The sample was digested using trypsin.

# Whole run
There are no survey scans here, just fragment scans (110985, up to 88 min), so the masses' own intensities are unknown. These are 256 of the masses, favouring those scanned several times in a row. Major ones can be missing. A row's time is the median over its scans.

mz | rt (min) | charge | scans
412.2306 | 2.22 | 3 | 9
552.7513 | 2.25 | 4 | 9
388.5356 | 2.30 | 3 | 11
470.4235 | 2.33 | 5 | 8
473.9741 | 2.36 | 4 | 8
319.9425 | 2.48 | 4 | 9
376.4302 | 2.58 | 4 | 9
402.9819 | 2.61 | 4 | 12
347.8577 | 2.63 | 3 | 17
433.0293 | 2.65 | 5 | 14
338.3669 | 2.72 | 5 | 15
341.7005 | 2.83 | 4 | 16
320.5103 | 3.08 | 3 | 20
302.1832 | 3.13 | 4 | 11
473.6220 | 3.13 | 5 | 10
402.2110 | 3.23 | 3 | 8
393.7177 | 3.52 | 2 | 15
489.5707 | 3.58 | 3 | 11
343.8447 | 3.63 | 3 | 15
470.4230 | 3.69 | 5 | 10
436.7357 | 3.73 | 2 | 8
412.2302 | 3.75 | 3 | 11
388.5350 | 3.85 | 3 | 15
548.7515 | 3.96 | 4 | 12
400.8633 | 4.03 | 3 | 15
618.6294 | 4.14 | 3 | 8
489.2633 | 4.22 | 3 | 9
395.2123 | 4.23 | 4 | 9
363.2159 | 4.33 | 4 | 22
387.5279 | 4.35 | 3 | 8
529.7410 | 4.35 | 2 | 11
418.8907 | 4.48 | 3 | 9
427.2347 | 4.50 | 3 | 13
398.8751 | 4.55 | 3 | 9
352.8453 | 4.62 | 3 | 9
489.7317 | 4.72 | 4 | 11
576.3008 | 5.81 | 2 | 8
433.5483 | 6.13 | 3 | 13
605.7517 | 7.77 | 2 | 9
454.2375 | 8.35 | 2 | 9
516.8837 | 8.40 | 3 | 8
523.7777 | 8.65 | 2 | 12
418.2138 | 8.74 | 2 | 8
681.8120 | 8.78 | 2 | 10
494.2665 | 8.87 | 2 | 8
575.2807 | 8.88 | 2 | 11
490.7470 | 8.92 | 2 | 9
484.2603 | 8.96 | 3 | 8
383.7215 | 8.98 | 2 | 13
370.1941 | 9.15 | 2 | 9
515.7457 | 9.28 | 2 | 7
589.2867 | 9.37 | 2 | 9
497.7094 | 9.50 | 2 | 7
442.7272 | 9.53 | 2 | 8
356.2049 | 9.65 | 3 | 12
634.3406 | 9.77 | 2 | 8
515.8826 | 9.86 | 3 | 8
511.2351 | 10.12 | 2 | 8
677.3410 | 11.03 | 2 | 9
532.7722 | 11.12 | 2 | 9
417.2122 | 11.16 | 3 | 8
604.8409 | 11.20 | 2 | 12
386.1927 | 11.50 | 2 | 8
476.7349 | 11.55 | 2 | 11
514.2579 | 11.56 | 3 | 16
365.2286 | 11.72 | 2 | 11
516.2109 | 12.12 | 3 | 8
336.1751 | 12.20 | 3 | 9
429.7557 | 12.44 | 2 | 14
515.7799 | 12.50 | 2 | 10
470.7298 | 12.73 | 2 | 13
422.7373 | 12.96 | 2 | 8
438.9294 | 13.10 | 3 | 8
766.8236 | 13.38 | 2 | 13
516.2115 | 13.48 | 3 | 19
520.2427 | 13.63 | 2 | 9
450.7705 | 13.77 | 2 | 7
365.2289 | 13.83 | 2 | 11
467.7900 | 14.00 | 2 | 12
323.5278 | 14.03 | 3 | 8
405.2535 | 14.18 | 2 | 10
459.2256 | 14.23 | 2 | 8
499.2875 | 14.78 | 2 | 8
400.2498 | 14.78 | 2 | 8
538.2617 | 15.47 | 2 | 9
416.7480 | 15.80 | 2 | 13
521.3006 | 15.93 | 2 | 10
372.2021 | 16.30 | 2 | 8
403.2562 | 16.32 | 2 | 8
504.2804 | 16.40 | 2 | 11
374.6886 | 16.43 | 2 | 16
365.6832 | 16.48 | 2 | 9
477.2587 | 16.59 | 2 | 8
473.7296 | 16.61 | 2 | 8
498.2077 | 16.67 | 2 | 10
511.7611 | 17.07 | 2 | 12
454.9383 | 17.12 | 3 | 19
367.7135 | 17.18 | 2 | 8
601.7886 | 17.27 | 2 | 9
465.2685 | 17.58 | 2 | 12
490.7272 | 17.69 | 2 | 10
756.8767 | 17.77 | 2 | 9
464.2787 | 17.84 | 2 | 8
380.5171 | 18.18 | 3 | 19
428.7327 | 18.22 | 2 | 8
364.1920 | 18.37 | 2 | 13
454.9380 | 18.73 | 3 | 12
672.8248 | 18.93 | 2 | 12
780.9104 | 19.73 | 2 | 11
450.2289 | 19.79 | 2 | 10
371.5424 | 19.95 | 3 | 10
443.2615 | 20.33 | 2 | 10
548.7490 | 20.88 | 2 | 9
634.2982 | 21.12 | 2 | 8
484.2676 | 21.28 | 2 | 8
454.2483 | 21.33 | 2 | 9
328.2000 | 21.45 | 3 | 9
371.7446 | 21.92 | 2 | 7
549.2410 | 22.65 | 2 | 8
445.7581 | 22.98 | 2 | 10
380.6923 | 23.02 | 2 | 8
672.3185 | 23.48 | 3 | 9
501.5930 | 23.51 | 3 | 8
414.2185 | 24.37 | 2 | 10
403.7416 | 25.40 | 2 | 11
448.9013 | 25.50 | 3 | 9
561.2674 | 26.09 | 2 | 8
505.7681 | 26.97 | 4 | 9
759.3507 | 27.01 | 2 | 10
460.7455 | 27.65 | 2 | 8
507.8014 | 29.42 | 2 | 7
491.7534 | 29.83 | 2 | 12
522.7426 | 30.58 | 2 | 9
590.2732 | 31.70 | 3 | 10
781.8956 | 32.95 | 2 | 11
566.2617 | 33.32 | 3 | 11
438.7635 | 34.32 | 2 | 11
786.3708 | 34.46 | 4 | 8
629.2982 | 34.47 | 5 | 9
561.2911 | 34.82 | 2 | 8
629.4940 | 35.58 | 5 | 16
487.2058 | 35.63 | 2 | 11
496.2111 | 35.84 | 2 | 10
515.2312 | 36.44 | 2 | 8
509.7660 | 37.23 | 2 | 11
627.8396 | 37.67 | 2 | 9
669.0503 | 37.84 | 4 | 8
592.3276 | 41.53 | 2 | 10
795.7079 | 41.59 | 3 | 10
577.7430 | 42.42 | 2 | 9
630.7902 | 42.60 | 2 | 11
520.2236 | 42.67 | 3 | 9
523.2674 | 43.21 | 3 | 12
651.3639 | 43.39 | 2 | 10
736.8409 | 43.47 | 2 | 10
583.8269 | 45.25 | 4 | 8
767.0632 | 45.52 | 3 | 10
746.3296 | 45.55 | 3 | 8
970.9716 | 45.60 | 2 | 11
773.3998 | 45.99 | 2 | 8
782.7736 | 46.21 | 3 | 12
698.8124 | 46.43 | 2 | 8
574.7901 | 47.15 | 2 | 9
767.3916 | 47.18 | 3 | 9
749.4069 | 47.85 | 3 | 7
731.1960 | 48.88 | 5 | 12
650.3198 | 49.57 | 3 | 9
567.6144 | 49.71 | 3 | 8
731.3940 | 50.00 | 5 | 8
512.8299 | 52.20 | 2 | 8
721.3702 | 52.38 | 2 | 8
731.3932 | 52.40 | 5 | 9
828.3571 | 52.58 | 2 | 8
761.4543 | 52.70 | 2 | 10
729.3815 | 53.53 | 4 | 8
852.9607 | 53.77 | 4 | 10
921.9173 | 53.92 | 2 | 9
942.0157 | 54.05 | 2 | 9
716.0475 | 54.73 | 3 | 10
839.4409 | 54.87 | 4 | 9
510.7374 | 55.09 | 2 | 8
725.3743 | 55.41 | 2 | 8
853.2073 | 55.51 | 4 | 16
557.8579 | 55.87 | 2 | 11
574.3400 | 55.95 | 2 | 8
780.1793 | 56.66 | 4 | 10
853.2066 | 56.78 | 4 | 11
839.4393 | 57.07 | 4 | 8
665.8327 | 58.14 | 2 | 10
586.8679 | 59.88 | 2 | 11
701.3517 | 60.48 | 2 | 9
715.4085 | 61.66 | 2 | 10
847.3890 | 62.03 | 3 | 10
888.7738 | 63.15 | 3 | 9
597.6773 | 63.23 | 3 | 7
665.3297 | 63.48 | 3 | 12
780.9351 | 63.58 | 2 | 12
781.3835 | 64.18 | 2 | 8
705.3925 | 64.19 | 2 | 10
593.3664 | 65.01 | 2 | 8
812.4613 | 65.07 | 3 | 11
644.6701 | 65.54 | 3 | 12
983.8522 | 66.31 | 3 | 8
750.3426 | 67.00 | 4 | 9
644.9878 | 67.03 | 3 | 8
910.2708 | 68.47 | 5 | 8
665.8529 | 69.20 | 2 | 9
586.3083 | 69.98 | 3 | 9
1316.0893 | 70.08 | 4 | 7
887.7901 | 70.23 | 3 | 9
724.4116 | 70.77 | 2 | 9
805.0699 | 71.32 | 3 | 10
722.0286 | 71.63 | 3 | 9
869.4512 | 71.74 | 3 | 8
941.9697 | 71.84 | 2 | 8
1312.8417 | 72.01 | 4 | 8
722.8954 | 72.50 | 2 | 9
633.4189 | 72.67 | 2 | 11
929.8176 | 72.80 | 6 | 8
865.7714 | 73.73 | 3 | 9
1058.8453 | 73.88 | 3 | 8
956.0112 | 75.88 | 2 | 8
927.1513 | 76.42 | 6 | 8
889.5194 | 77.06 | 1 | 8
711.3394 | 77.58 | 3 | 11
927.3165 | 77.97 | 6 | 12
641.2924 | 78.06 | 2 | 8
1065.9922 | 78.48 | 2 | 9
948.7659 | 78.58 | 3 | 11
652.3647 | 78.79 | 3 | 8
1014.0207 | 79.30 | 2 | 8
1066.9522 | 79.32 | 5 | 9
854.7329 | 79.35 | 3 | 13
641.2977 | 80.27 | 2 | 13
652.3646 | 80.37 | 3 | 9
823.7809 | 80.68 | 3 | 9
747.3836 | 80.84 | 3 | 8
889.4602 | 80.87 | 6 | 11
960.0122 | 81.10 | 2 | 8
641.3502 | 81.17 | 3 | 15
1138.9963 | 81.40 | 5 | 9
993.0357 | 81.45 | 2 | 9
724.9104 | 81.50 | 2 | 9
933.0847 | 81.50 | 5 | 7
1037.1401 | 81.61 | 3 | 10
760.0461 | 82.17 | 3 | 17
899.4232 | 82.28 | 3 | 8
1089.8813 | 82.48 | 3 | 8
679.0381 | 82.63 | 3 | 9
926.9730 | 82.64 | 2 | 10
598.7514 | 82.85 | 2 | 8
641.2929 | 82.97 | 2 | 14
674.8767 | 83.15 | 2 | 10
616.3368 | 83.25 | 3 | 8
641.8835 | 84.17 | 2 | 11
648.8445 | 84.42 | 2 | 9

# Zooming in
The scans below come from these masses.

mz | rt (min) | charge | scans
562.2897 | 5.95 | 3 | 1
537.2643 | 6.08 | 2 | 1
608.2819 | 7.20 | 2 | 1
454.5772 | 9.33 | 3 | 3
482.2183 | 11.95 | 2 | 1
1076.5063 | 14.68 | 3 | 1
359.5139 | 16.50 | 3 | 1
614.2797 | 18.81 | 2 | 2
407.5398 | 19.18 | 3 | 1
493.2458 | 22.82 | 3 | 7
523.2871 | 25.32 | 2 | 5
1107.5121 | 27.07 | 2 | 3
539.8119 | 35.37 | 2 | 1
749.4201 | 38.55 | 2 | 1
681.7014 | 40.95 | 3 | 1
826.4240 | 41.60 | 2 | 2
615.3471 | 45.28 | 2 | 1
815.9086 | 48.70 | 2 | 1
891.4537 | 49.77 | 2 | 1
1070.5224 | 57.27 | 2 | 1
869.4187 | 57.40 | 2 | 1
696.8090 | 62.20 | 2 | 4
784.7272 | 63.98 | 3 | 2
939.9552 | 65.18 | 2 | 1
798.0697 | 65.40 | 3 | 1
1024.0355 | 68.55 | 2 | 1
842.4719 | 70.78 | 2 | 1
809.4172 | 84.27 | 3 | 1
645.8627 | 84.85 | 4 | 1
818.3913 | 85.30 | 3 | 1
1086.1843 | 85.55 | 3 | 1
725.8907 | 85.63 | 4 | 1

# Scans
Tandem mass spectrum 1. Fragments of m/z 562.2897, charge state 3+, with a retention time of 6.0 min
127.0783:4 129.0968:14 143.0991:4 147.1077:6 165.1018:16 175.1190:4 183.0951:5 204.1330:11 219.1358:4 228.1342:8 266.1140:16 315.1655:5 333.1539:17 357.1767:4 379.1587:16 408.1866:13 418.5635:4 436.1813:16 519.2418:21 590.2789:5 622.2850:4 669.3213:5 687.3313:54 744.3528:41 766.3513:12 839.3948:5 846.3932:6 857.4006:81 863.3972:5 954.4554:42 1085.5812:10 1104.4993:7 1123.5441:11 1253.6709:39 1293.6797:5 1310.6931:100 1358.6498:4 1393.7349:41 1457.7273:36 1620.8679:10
Peak annotations:
175.12	y1
228.13	b3
669.32	b16-NH3 2+
1085.58	y12
1253.67	y14
1310.69	y15
1393.73	y16-CH4SO
1457.73	y16
Possible peptides:
#1 AGVM(ox)GPAGSRGATGPAGVR [strong, 85%]

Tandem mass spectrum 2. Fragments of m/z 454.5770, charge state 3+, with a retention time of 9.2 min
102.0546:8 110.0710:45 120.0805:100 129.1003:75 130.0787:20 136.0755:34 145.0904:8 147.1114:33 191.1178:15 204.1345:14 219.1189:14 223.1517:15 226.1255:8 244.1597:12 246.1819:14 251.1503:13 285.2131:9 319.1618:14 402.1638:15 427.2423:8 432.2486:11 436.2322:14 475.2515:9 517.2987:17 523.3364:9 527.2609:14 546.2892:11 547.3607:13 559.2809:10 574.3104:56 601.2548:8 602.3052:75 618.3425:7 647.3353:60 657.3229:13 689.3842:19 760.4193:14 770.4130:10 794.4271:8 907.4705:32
Peak annotations:
120.08	F immonium
147.11	y1
219.12	b4-H2O 2+
246.18	y2
402.16	TAND internal
475.25	y4
546.29	y5
574.31	a5
602.31	b5
647.34	y6
760.42	y7
Possible peptides:
#1 RPSNFITANDVK [very strong, 99%]

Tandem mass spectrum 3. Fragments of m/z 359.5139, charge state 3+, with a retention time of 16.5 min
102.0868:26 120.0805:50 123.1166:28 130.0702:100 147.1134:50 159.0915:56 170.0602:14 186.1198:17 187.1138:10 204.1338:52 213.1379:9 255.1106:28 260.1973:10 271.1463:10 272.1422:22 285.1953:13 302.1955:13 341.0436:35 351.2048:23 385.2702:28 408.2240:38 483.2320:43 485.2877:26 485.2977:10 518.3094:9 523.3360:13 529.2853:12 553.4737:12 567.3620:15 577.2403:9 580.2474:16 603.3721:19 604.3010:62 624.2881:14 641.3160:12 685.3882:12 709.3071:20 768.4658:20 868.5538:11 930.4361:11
Peak annotations:
120.08	F immonium
147.11	y1
159.09	W immonium
204.13	y2
255.11	b2-NH3
351.20	y3
408.22	y4
483.23	b4
709.31	b6-NH3
930.44	b8
Possible peptides:
#1 DRPNWGFGK [very strong, 99%]

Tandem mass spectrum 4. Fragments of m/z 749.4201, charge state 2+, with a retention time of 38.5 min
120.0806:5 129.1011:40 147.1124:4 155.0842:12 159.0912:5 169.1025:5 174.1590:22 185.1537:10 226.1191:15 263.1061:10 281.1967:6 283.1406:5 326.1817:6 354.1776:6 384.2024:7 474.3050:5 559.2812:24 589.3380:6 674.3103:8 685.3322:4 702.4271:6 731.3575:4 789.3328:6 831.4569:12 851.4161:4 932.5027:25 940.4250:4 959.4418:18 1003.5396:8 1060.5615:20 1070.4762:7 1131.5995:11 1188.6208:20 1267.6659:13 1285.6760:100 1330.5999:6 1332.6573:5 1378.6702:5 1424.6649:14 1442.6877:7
Peak annotations:
226.12	PGA internal
283.14	PGAG internal
354.18	PGAGA internal
474.31	y4
831.46	y7
932.50	y8
1003.54	y9
1060.56	y10
1131.60	y11
1188.62	y12
1267.67	y13-H2O
1285.68	y13
Possible peptides:
#1 LVPGAGATEIDLVSR [very strong, 99%]

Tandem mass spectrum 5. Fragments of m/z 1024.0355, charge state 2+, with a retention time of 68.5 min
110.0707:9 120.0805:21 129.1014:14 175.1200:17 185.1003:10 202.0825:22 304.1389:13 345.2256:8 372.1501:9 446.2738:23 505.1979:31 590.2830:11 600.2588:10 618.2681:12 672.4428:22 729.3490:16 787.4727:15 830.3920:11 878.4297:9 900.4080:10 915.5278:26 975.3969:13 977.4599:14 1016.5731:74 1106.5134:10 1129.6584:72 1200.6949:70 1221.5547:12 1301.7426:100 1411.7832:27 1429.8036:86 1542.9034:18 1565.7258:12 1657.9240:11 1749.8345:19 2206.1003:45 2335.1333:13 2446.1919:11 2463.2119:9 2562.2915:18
Peak annotations:
175.12	y1
202.08	b2
345.23	y3
372.15	b4-H2O
446.27	y4
505.20	b5
590.28	a6
600.26	b6-H2O
618.27	b6
672.44	y6
787.47	y7
900.41	b9-H2O
915.53	y8
1016.57	y9
1129.66	y10
1200.69	y11
1301.74	y12
1411.78	y13-H2O
1429.80	y13
1542.90	y14
1657.92	y15
Possible peptides:
#1 NSSTDIQTALTQDLITAVR [very strong, 99%]

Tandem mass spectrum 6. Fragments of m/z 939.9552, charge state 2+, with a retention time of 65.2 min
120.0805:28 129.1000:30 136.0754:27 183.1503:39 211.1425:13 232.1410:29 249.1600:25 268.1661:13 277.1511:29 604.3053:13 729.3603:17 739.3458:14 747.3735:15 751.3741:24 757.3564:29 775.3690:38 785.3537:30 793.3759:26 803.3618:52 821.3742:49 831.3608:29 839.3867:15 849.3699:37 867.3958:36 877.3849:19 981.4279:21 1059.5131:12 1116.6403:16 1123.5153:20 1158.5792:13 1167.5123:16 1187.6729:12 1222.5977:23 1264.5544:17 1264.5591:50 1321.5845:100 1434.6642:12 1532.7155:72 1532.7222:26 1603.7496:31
Peak annotations:
120.08	F immonium
136.08	Y immonium
183.15	PI-CO internal
211.14	PI internal
232.14	y2
249.16	a2
268.17	PIG internal
277.15	b2
604.31	y6
751.37	y7
757.36	y14-H2O 2+
793.38	y15-NH3 2+
849.37	y8-NH3
981.43	y9
1167.51	y10
1264.56	y11
1321.58	y12
1434.66	y13
Possible peptides:
#1 YLAPIGPWDDFSVADGR [very strong, 99%]

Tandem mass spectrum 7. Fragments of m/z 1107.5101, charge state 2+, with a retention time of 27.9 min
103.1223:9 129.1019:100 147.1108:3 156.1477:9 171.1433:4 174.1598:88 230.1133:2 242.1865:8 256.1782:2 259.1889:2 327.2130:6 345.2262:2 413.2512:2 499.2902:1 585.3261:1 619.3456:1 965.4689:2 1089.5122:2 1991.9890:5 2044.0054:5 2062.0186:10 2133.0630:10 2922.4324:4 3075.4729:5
Peak annotations: none
Possible peptides: no reliable match

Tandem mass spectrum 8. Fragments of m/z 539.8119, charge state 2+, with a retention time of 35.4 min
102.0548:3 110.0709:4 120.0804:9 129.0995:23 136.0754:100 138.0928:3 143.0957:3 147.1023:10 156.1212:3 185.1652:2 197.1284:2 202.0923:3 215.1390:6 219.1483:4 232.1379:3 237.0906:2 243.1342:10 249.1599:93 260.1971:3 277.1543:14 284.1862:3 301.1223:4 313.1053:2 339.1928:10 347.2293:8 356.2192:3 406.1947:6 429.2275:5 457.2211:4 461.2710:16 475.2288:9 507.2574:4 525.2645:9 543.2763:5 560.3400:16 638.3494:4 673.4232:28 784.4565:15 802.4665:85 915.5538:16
Peak annotations:
102.05	E immonium
136.08	Y immonium
215.14	IE-CO internal
243.13	IE internal
249.16	a2
260.20	y2
277.15	b2
347.23	y3
356.22	IEL internal
406.19	b3
461.27	y4
560.34	y5
673.42	y6
784.46	y7-H2O
802.47	y7
915.55	y8
Possible peptides:
#1 YIELVNSIK [very strong, 99%]

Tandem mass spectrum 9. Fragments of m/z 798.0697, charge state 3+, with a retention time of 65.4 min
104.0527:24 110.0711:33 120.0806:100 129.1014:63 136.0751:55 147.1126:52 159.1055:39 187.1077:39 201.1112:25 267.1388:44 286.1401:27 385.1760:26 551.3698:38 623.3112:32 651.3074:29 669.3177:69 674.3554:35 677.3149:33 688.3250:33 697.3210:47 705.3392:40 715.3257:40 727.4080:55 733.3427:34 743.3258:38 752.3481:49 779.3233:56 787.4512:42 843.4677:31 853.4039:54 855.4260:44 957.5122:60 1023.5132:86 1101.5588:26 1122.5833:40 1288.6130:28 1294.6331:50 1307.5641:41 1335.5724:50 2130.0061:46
Peak annotations:
104.05	M immonium
110.07	H immonium
120.08	F immonium
129.10	y1-H2O
136.08	Y immonium
147.11	y1
551.37	b5
843.47	b7
855.43	y7
957.51	b8
1101.56	y9
1288.61	b11
2130.01	b18
Possible peptides:
#1 RLAPIYENMAEFVHEAEELK at M+3 [strong, 90%]

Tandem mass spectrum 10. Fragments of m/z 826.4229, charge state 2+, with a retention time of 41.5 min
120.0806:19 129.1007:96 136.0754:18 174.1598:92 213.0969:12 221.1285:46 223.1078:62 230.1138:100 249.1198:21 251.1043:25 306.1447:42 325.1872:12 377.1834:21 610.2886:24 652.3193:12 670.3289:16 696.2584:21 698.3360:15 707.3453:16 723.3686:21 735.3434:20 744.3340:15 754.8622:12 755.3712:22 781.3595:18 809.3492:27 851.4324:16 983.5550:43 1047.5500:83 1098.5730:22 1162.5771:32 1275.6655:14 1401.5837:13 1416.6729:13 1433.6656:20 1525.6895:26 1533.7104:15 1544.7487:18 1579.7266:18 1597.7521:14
Peak annotations:
120.08	F immonium
129.10	y1-H2O
221.13	a2
249.12	b2
306.14	b3
325.19	PVQ internal
377.18	b4
610.29	y5
723.37	y6
851.43	y7
983.56	y9-CH4SO
1047.55	y9
1098.57	y10-CH4SO
1162.58	y10
1275.67	y11
Possible peptides:
#1 TFGALDPVQITQM(ox)SK [very strong, 99%]

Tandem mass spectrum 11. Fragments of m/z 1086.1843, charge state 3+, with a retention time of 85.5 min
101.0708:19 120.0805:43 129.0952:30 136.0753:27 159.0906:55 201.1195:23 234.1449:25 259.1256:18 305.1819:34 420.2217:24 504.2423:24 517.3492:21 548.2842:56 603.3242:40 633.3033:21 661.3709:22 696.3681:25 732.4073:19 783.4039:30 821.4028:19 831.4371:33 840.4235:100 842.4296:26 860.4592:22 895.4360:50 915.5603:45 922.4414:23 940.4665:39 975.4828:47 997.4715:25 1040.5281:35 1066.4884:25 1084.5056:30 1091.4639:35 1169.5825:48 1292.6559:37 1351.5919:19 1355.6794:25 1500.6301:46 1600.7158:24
Peak annotations:
101.07	Q immonium
120.08	F immonium
136.08	Y immonium
159.09	W immonium
234.14	y2
305.18	y3
504.24	FLDQ internal
548.28	y5
633.30	b5
661.37	y6
732.41	y7
860.46	y8
895.44	y17-NH3 2+
975.48	y9
1091.46	b9
1292.66	y12
1351.59	b11
Possible peptides:
#1 WAFDLLDDDPYVTGVQEGFLDQAIGWASK [strong, 90%]

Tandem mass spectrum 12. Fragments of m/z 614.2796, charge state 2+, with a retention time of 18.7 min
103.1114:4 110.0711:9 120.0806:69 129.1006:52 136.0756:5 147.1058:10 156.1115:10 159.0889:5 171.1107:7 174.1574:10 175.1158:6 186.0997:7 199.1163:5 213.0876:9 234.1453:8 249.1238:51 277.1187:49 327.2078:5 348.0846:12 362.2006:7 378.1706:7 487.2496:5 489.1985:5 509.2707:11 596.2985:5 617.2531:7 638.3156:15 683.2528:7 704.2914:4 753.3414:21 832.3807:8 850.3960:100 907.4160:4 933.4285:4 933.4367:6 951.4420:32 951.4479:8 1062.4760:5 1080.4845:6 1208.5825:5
Peak annotations:
120.08	F immonium
129.10	y1-H2O
213.09	PD internal
234.15	y2
249.12	a2
277.12	b2
362.20	y3
378.17	b3
489.20	PDEF internal
509.27	y4
617.25	PDEFQ internal
638.32	y5
704.29	PDEFQS internal
753.34	y6
832.38	y7-H2O
850.40	y7
933.43	y8-H2O
951.44	y8
1062.48	y9-H2O
1080.48	y9
Possible peptides:
#1 FETPDEFQSK [very strong, 99%]

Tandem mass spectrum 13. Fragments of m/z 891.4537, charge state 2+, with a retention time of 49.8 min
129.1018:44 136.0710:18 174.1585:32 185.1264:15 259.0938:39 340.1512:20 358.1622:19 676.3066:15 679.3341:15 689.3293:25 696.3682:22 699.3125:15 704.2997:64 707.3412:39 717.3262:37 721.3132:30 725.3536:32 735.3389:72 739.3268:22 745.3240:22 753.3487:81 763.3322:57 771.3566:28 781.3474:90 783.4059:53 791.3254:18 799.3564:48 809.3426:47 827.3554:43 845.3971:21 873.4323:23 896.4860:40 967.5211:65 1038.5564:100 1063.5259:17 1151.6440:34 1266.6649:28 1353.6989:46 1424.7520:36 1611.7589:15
Peak annotations:
259.09	b2
340.15	b3-H2O
358.16	b3
679.33	y6-NH3
696.37	y6
783.41	y7
896.49	y8
967.52	y9
1038.56	y10
1151.64	y11
1266.66	y12
1353.70	y13
1424.75	y14
Possible peptides:
#1 EEVASDIAALSSYGTIR [very strong, 99%]

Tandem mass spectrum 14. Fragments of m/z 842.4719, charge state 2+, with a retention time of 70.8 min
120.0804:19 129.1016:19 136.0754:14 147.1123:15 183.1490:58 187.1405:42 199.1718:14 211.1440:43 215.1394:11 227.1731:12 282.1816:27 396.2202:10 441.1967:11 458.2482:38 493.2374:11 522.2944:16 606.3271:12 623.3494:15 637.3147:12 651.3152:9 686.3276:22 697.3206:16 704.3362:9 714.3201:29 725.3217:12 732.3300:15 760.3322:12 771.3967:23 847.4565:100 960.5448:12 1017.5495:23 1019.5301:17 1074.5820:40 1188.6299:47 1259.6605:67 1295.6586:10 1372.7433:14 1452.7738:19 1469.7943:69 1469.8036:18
Peak annotations:
120.08	F immonium
129.10	y1-H2O
147.11	y1
183.15	IP-CO internal
187.14	a2
211.14	IP internal
215.14	b2
282.18	PLA internal
441.20	PIDD internal
522.29	y4
637.31	y5
847.46	y7
960.54	y8
1017.55	y9
1074.58	y10
1188.63	y11
1259.66	y12
1372.74	y13
1452.77	y14-NH3
1469.80	y14
Possible peptides:
#1 TIPLANGGLPIDDFLK [very strong, 99%]

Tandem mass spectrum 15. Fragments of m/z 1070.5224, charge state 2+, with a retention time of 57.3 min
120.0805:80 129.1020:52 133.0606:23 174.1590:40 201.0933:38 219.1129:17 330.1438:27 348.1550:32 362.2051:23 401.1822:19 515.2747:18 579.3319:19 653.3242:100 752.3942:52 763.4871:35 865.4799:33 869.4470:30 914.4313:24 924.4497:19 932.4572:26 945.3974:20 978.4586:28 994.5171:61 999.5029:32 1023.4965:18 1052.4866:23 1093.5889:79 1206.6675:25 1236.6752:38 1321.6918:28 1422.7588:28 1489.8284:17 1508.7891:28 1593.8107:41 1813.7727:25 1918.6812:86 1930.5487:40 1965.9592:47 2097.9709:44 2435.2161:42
Peak annotations:
120.08	F immonium
129.10	y1-H2O
219.11	AF internal
330.14	b3-H2O
348.16	b3
362.21	y3
401.18	b4-H2O
653.32	y5
752.39	y6
865.48	y7
994.52	y8
1093.59	y9
1206.67	y10
1321.69	y11
1422.76	y12
1593.81	y14
Possible peptides:
#1 EAFAQGNTDIVELVYQNTK [strong, 90%]

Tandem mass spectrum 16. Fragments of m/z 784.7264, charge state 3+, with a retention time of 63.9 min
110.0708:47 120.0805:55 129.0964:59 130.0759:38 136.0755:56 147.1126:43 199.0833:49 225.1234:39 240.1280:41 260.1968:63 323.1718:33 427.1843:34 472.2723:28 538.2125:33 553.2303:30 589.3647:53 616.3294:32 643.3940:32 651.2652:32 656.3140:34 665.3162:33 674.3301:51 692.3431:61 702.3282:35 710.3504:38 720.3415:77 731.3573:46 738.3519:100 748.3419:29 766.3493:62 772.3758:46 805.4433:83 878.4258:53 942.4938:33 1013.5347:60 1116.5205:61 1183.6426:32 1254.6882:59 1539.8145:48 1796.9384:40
Peak annotations:
110.07	H immonium
120.08	F immonium
147.11	y1
225.12	b2
260.20	y2
427.18	b4
538.21	b5-H2O
805.44	y7
942.49	y8
1013.53	y9
1183.64	y11
1254.69	y12
1539.81	y15
1796.94	y18
Possible peptides:
#1 (pyro)-QIDSESGLADVAAVAHPSFVDIK [very strong, 99%]

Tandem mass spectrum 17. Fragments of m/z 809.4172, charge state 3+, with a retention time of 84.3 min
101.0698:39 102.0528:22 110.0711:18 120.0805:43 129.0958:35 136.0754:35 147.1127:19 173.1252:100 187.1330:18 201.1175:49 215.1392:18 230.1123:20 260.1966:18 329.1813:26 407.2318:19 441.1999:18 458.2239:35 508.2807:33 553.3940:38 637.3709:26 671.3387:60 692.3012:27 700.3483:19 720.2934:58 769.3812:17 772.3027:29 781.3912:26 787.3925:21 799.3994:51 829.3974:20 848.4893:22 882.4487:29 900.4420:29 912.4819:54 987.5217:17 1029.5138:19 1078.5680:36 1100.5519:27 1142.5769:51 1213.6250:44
Peak annotations:
101.07	Q immonium
136.08	Y immonium
147.11	y1
173.13	a2
260.20	y2
329.18	b3
407.23	y3
441.20	b4-NH3
458.22	b4
508.28	y4
671.34	y5
700.35	b6
769.38	b7-H2O
781.39	y6-H2O
787.39	b7
799.40	y6
848.49	y7-CH4SO
882.45	b8-H2O
912.48	y7
1029.51	b9
1100.55	b10
1142.58	y9
1213.63	b11
Possible peptides:
#1 SIQEIESLEALATEIQYTM(ox)LK [very strong, 99%]

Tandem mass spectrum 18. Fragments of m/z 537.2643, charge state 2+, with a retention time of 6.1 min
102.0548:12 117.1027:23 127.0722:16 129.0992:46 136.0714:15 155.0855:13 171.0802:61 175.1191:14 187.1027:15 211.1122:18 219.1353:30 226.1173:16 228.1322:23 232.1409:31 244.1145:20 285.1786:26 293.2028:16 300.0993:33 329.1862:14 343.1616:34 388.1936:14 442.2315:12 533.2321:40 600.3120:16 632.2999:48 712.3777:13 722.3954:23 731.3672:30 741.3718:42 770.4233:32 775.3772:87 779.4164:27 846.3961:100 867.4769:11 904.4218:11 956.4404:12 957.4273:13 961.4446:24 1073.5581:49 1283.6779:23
Peak annotations:
102.05	E immonium
175.12	y1
228.13	b2
232.14	y2
343.16	b3
442.23	b4
533.23	y5
632.30	y6
731.37	y7
846.40	y8
956.44	y9-H2O
957.43	y9-NH3
Possible peptides:
#1 VQDVVGEN(deam)GR [strong, 95%]

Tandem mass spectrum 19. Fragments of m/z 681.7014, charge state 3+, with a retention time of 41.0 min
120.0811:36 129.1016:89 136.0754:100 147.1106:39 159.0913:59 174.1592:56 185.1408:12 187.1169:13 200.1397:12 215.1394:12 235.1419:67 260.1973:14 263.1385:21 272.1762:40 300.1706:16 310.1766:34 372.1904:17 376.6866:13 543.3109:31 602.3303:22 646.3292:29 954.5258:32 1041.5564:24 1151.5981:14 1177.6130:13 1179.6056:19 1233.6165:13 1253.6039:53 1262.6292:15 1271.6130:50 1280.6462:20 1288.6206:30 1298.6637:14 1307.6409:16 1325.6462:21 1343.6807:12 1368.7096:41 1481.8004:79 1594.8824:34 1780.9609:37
Peak annotations:
129.10	y1-H2O
136.08	Y immonium
147.11	y1
159.09	W immonium
200.14	KA internal
235.14	a2
260.20	y2
263.14	b2
272.18	WI-CO internal
300.17	WI internal
543.31	y5
954.53	y9
1041.56	y10
1151.60	y11-H2O
1280.65	y12-NH3
1368.71	y13
1481.80	y14
1594.88	y15
1780.96	y16
Possible peptides:
#1 YVWILAQQSPDKAPGEIK [very strong, 99%]

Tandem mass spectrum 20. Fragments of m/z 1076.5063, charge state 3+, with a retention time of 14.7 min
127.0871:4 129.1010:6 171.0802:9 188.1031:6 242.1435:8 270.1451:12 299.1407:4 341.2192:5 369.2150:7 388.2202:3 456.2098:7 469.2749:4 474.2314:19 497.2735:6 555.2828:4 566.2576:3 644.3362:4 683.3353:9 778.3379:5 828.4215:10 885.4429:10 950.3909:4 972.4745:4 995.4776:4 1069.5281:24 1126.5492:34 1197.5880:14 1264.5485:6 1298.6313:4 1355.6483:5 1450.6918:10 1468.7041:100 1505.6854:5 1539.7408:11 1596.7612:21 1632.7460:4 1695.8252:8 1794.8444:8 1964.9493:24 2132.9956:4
Peak annotations:
127.09	a2
270.15	P(ox)GV internal
369.22	P(ox)GVV internal
474.23	y4
497.27	P(ox)GVVGA internal
566.26	b7
644.34	y6
778.34	b9
828.42	y8
885.44	y9
972.47	y10
1069.53	y11
1126.55	y12
1197.59	y13
1298.63	y14
1355.65	y15
1450.69	y16-H2O
1468.70	y16
1539.74	y17
1596.76	y18
1695.83	y19
Possible peptides:
#1 GPSGPP(ox)GPDGNKGEP(ox)GVVGAP(ox)GTAGPSGPSGLP(ox)GER [weak, 60%]

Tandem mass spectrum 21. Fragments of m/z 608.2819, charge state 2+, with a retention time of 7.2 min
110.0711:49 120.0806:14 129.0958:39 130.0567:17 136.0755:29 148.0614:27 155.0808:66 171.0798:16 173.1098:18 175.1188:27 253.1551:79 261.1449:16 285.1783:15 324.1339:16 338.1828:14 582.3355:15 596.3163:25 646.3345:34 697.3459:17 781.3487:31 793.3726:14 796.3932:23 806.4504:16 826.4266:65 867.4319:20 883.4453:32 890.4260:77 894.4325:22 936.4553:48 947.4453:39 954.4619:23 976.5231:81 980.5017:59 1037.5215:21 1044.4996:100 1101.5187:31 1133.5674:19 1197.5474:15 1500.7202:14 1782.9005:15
Peak annotations:
175.12	y1
582.34	y6-CH4SO
646.33	y6
793.37	y7
826.43	y8-CH4SO
883.45	y9-CH4SO
890.43	y8
947.45	y9
980.50	y10-CH4SO
1037.52	y11-CH4SO
1044.50	y10
1101.52	y11
Possible peptides:
#1 GGGPGPM(ox)GLM(ox)GPR [very strong, 99%]

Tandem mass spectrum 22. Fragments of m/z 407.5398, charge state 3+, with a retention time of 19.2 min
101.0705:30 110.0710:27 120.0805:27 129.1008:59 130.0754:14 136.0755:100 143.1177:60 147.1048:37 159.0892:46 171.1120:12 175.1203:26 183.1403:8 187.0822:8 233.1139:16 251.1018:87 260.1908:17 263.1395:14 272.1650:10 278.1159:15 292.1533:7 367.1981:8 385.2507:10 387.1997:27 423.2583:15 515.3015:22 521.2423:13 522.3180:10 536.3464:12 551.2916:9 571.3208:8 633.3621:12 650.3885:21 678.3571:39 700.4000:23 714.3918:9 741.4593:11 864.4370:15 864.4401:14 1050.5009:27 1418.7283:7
Peak annotations:
136.08	Y immonium
143.12	a2
159.09	W immonium
171.11	b2
175.12	y1
387.20	y3
678.36	y5
864.44	y6
1050.50	y8
Possible peptides:
#1 GLGEWYKPDR [very strong, 99%]

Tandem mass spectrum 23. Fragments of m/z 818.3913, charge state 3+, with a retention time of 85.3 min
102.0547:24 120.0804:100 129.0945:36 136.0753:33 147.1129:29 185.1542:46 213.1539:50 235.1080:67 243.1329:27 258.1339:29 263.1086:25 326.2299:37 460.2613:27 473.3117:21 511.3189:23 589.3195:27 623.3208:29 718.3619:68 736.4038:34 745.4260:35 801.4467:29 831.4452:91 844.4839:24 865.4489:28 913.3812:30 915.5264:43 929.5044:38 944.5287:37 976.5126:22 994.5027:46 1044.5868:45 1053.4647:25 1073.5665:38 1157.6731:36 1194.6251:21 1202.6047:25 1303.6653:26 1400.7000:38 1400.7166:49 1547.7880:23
Peak annotations:
102.05	E immonium
120.08	F immonium
147.11	y1
235.11	a2
243.13	LE internal
589.32	y5
718.36	y6
831.45	y7
944.53	y8
1073.57	y9
1202.60	y10
1303.67	y11
1400.72	y12
1547.79	y13
Possible peptides:
#1 DFDGTGALEFPTEEILEEAIEK [strong, 90%]
Likely also present: VILFIGDGSLQLTVQEISTM(ox)IR (3+), giving b4 473.31, y5 623.32, y6 736.40, y7 865.45

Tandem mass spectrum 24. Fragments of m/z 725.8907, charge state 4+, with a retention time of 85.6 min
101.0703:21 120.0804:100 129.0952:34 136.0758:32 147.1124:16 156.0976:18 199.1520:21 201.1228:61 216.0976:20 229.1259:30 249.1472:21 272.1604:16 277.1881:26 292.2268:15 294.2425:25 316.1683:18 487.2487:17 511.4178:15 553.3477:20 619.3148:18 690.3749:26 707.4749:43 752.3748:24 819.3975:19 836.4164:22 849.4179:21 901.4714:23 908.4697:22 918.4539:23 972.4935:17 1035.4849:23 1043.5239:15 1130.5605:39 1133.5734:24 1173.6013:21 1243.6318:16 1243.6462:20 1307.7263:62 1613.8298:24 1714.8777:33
Peak annotations:
101.07	Q immonium
136.08	Y immonium
201.12	a2
272.16	ITG internal
972.49	y8
1043.52	y9
1130.56	y10
1243.65	y11
1613.83	y15
1714.88	y16
Possible peptides:
#1 DIITQIISSTITGDVVLSAAYSHELPR at M+1 [weak, 60%]

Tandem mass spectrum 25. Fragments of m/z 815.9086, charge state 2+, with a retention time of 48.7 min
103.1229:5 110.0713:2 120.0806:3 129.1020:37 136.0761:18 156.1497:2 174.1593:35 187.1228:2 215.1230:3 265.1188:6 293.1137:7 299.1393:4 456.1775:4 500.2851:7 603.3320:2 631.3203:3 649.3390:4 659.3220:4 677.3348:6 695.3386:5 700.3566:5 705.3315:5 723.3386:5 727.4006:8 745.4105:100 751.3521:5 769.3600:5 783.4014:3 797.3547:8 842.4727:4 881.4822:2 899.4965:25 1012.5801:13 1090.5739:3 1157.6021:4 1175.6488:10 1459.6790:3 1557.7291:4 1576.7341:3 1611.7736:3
Peak annotations:
136.08	Y immonium
265.12	a2
293.11	b2
456.18	b3
500.29	y4
842.47	y7
881.48	y8-H2O
899.50	y8
1012.58	y9
1175.65	y10
Possible peptides:
#1 EYYYLGTQLPLDR [moderate, 70%]
#2 EYYYLGTQLPIDR [very weak, 30%]

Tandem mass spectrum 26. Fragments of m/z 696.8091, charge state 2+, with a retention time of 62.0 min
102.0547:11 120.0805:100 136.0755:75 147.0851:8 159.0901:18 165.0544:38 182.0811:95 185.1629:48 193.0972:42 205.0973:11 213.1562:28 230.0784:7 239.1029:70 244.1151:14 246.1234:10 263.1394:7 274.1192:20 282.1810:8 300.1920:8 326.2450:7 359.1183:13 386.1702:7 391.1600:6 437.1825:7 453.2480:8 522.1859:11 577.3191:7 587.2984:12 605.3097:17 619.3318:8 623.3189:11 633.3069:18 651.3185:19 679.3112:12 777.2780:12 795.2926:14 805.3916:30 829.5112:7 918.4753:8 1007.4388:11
Peak annotations:
102.05	E immonium
120.08	F immonium
136.08	Y immonium
159.09	W immonium
182.08	y1
185.16	a2
205.10	FG internal
213.16	b2
230.08	DN internal
239.10	y2
246.12	SW-CO internal
274.12	SW internal
282.18	b3-H2O
300.19	b3
359.12	DNE internal
386.17	y3
391.16	NEF internal
437.18	SWY internal
522.19	YDNE internal
1007.44	b8
Possible peptides:
#1 LVSWYDNEFGY [very strong, 99%]

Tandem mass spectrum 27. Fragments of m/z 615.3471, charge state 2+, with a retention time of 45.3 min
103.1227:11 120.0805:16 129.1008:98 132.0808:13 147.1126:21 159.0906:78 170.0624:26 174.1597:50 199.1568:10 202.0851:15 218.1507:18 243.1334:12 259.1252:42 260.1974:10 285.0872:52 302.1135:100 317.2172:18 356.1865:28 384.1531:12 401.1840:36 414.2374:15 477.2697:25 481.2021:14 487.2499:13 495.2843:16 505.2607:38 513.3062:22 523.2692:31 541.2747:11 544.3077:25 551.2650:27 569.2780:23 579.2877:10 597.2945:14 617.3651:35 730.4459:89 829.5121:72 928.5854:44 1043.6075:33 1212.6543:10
Peak annotations:
129.10	y1-H2O
147.11	y1
159.09	W immonium
218.15	y2
302.11	b2
317.22	y3
401.18	b3
414.24	VLSN internal
513.31	y5-NH3
617.37	y6
730.45	y7
829.51	y8
928.59	y9
1043.61	y10
Possible peptides:
#1 WDVVLSNVVAK [very strong, 99%]

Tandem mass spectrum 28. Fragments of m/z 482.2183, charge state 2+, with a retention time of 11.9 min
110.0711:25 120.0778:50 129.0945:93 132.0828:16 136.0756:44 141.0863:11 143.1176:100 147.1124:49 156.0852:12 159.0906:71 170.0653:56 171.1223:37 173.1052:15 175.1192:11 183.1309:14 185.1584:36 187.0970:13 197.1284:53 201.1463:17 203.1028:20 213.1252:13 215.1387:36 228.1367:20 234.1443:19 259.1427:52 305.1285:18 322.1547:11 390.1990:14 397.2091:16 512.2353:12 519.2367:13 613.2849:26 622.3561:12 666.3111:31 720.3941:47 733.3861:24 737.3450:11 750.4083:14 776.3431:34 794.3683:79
Peak annotations:
136.08	Y immonium
147.11	y1
159.09	W immonium
234.14	y2
322.15	a2
397.21	y3
512.24	y4
613.28	y5
776.34	y6
Possible peptides:
#1 WYTDYSK at M+1 [very strong, 99%]

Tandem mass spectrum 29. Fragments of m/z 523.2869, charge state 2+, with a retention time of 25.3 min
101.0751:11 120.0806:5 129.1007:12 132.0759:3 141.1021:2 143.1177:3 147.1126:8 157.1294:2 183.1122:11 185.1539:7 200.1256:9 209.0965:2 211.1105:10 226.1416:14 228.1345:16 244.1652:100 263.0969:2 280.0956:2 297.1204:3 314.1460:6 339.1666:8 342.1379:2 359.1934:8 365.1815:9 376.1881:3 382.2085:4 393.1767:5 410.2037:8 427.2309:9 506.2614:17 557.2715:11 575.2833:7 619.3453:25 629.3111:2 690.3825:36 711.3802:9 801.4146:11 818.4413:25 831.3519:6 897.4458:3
Peak annotations:
120.08	F immonium
129.10	y1-H2O
147.11	y1
211.11	b2-NH3
228.13	b2
244.17	y2
314.15	NQA internal
339.17	b3-NH3
359.19	y3
376.19	LFD internal
410.20	b4-NH3
427.23	b4
506.26	y4
619.35	y5
690.38	y6
801.41	y7-NH3
818.44	y7
Possible peptides:
#1 LNQALFDPK [very strong, 99%]

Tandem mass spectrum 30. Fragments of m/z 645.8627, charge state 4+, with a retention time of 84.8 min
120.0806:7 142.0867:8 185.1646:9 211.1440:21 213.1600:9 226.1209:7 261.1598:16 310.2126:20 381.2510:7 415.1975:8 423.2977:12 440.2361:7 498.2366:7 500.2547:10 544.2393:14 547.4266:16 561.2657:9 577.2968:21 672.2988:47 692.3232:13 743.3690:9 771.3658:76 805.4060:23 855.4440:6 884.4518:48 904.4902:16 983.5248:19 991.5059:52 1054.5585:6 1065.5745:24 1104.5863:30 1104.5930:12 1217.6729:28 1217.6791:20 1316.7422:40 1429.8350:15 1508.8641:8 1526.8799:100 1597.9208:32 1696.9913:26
Peak annotations:
185.16	VI-CO internal
211.14	PL internal
213.16	VI internal
310.21	PLV internal
381.25	IVAP internal
415.20	b4
423.30	PLVL internal
440.24	y3
544.24	b5
577.30	y4
672.30	b6
692.32	y5
743.37	a7
771.37	b7
805.41	y6
884.45	b8
983.52	b9
991.51	y8
1054.56	b10
1104.59	y9
1217.67	y10
1316.74	y11
1429.84	y12
1508.86	y13-H2O
1526.88	y13
1597.92	y14
1696.99	y15
Possible peptides:
#1 PGPYEQVIVAPLVLLSVLDHHQR [very strong, 99%]

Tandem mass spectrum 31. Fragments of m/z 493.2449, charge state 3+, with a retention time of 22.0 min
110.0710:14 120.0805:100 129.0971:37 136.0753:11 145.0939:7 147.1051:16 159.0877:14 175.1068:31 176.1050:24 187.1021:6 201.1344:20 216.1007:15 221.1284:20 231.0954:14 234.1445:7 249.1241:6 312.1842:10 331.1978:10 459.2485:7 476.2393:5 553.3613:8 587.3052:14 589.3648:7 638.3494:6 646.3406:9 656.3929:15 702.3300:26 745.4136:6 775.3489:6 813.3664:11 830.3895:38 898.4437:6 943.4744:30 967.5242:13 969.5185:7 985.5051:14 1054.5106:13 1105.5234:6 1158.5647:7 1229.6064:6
Peak annotations:
110.07	H immonium
120.08	F immonium
221.13	a2
249.12	b2
459.25	y3
587.31	y4
702.33	y5
813.37	y6-NH3
830.39	y6
943.47	y7
1054.51	y8-NH3
1158.56	y9
1229.61	y10
Possible peptides:
#1 FTASQLQDQFHR [very strong, 99%]

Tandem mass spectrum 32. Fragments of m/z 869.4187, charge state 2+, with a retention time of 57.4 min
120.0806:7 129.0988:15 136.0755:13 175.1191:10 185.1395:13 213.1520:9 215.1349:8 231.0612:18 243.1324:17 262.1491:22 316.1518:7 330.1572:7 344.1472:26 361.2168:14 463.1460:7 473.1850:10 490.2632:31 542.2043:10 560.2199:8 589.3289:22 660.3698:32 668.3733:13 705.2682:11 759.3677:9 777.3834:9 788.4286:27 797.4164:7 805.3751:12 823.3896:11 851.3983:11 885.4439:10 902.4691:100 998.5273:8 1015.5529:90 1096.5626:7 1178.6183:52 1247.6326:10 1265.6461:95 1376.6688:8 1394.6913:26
Peak annotations:
136.08	Y immonium
175.12	y1
231.06	b2
243.13	LE internal
262.15	y2
316.15	a3
344.15	b3
361.22	y3
473.19	b4
490.26	y4
542.20	b5-H2O
560.22	b5
589.33	y5
660.37	y6
705.27	b6-H2O
788.43	y7
885.44	y8-NH3
902.47	y8
998.53	y9-NH3
1015.55	y9
1178.62	y10
1247.63	y11-H2O
1265.65	y11
1376.67	y12-H2O
1394.69	y12
Possible peptides:
#1 DDLESYLNQAVEVSR [very strong, 99%]

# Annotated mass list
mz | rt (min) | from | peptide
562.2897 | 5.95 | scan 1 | AGVM(ox)GPAGSRGATGPAGVR
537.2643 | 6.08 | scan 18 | VQDVVGEN(deam)GR
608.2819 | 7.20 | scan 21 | GGGPGPM(ox)GLM(ox)GPR
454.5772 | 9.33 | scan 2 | RPSNFITANDVK
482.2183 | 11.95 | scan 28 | WYTDYSK at M+1
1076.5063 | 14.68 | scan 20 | GPSGPP(ox)GPDGNKGEP(ox)GVVGAP(ox)GTAGPSGPSGLP(ox)GER (uncertain)
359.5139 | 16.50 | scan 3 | DRPNWGFGK
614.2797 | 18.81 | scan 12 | FETPDEFQSK
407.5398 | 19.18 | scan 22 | GLGEWYKPDR
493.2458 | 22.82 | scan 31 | FTASQLQDQFHR
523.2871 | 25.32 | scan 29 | LNQALFDPK
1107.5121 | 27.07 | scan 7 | unassigned
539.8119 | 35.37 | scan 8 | YIELVNSIK
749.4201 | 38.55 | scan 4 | LVPGAGATEIDLVSR
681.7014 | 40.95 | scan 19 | YVWILAQQSPDKAPGEIK
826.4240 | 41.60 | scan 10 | TFGALDPVQITQM(ox)SK
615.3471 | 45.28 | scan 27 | WDVVLSNVVAK
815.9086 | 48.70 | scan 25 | EYYYLGTQLPLDR (I or L uncertain)
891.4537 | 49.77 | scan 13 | EEVASDIAALSSYGTIR
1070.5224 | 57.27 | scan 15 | EAFAQGNTDIVELVYQNTK
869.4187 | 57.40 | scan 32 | DDLESYLNQAVEVSR
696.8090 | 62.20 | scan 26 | LVSWYDNEFGY
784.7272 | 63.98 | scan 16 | (pyro)-QIDSESGLADVAAVAHPSFVDIK
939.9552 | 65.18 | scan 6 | YLAPIGPWDDFSVADGR
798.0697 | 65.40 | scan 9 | RLAPIYENMAEFVHEAEELK at M+3
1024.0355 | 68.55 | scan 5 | NSSTDIQTALTQDLITAVR
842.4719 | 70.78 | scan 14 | TIPLANGGLPIDDFLK
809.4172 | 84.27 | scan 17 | SIQEIESLEALATEIQYTM(ox)LK
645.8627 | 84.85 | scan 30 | PGPYEQVIVAPLVLLSVLDHHQR
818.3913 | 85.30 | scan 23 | DFDGTGALEFPTEEILEEAIEK
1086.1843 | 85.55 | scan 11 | WAFDLLDDDPYVTGVQEGFLDQAIGWASK
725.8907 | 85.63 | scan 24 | DIITQIISSTITGDVVLSAAYSHELPR at M+1 (uncertain)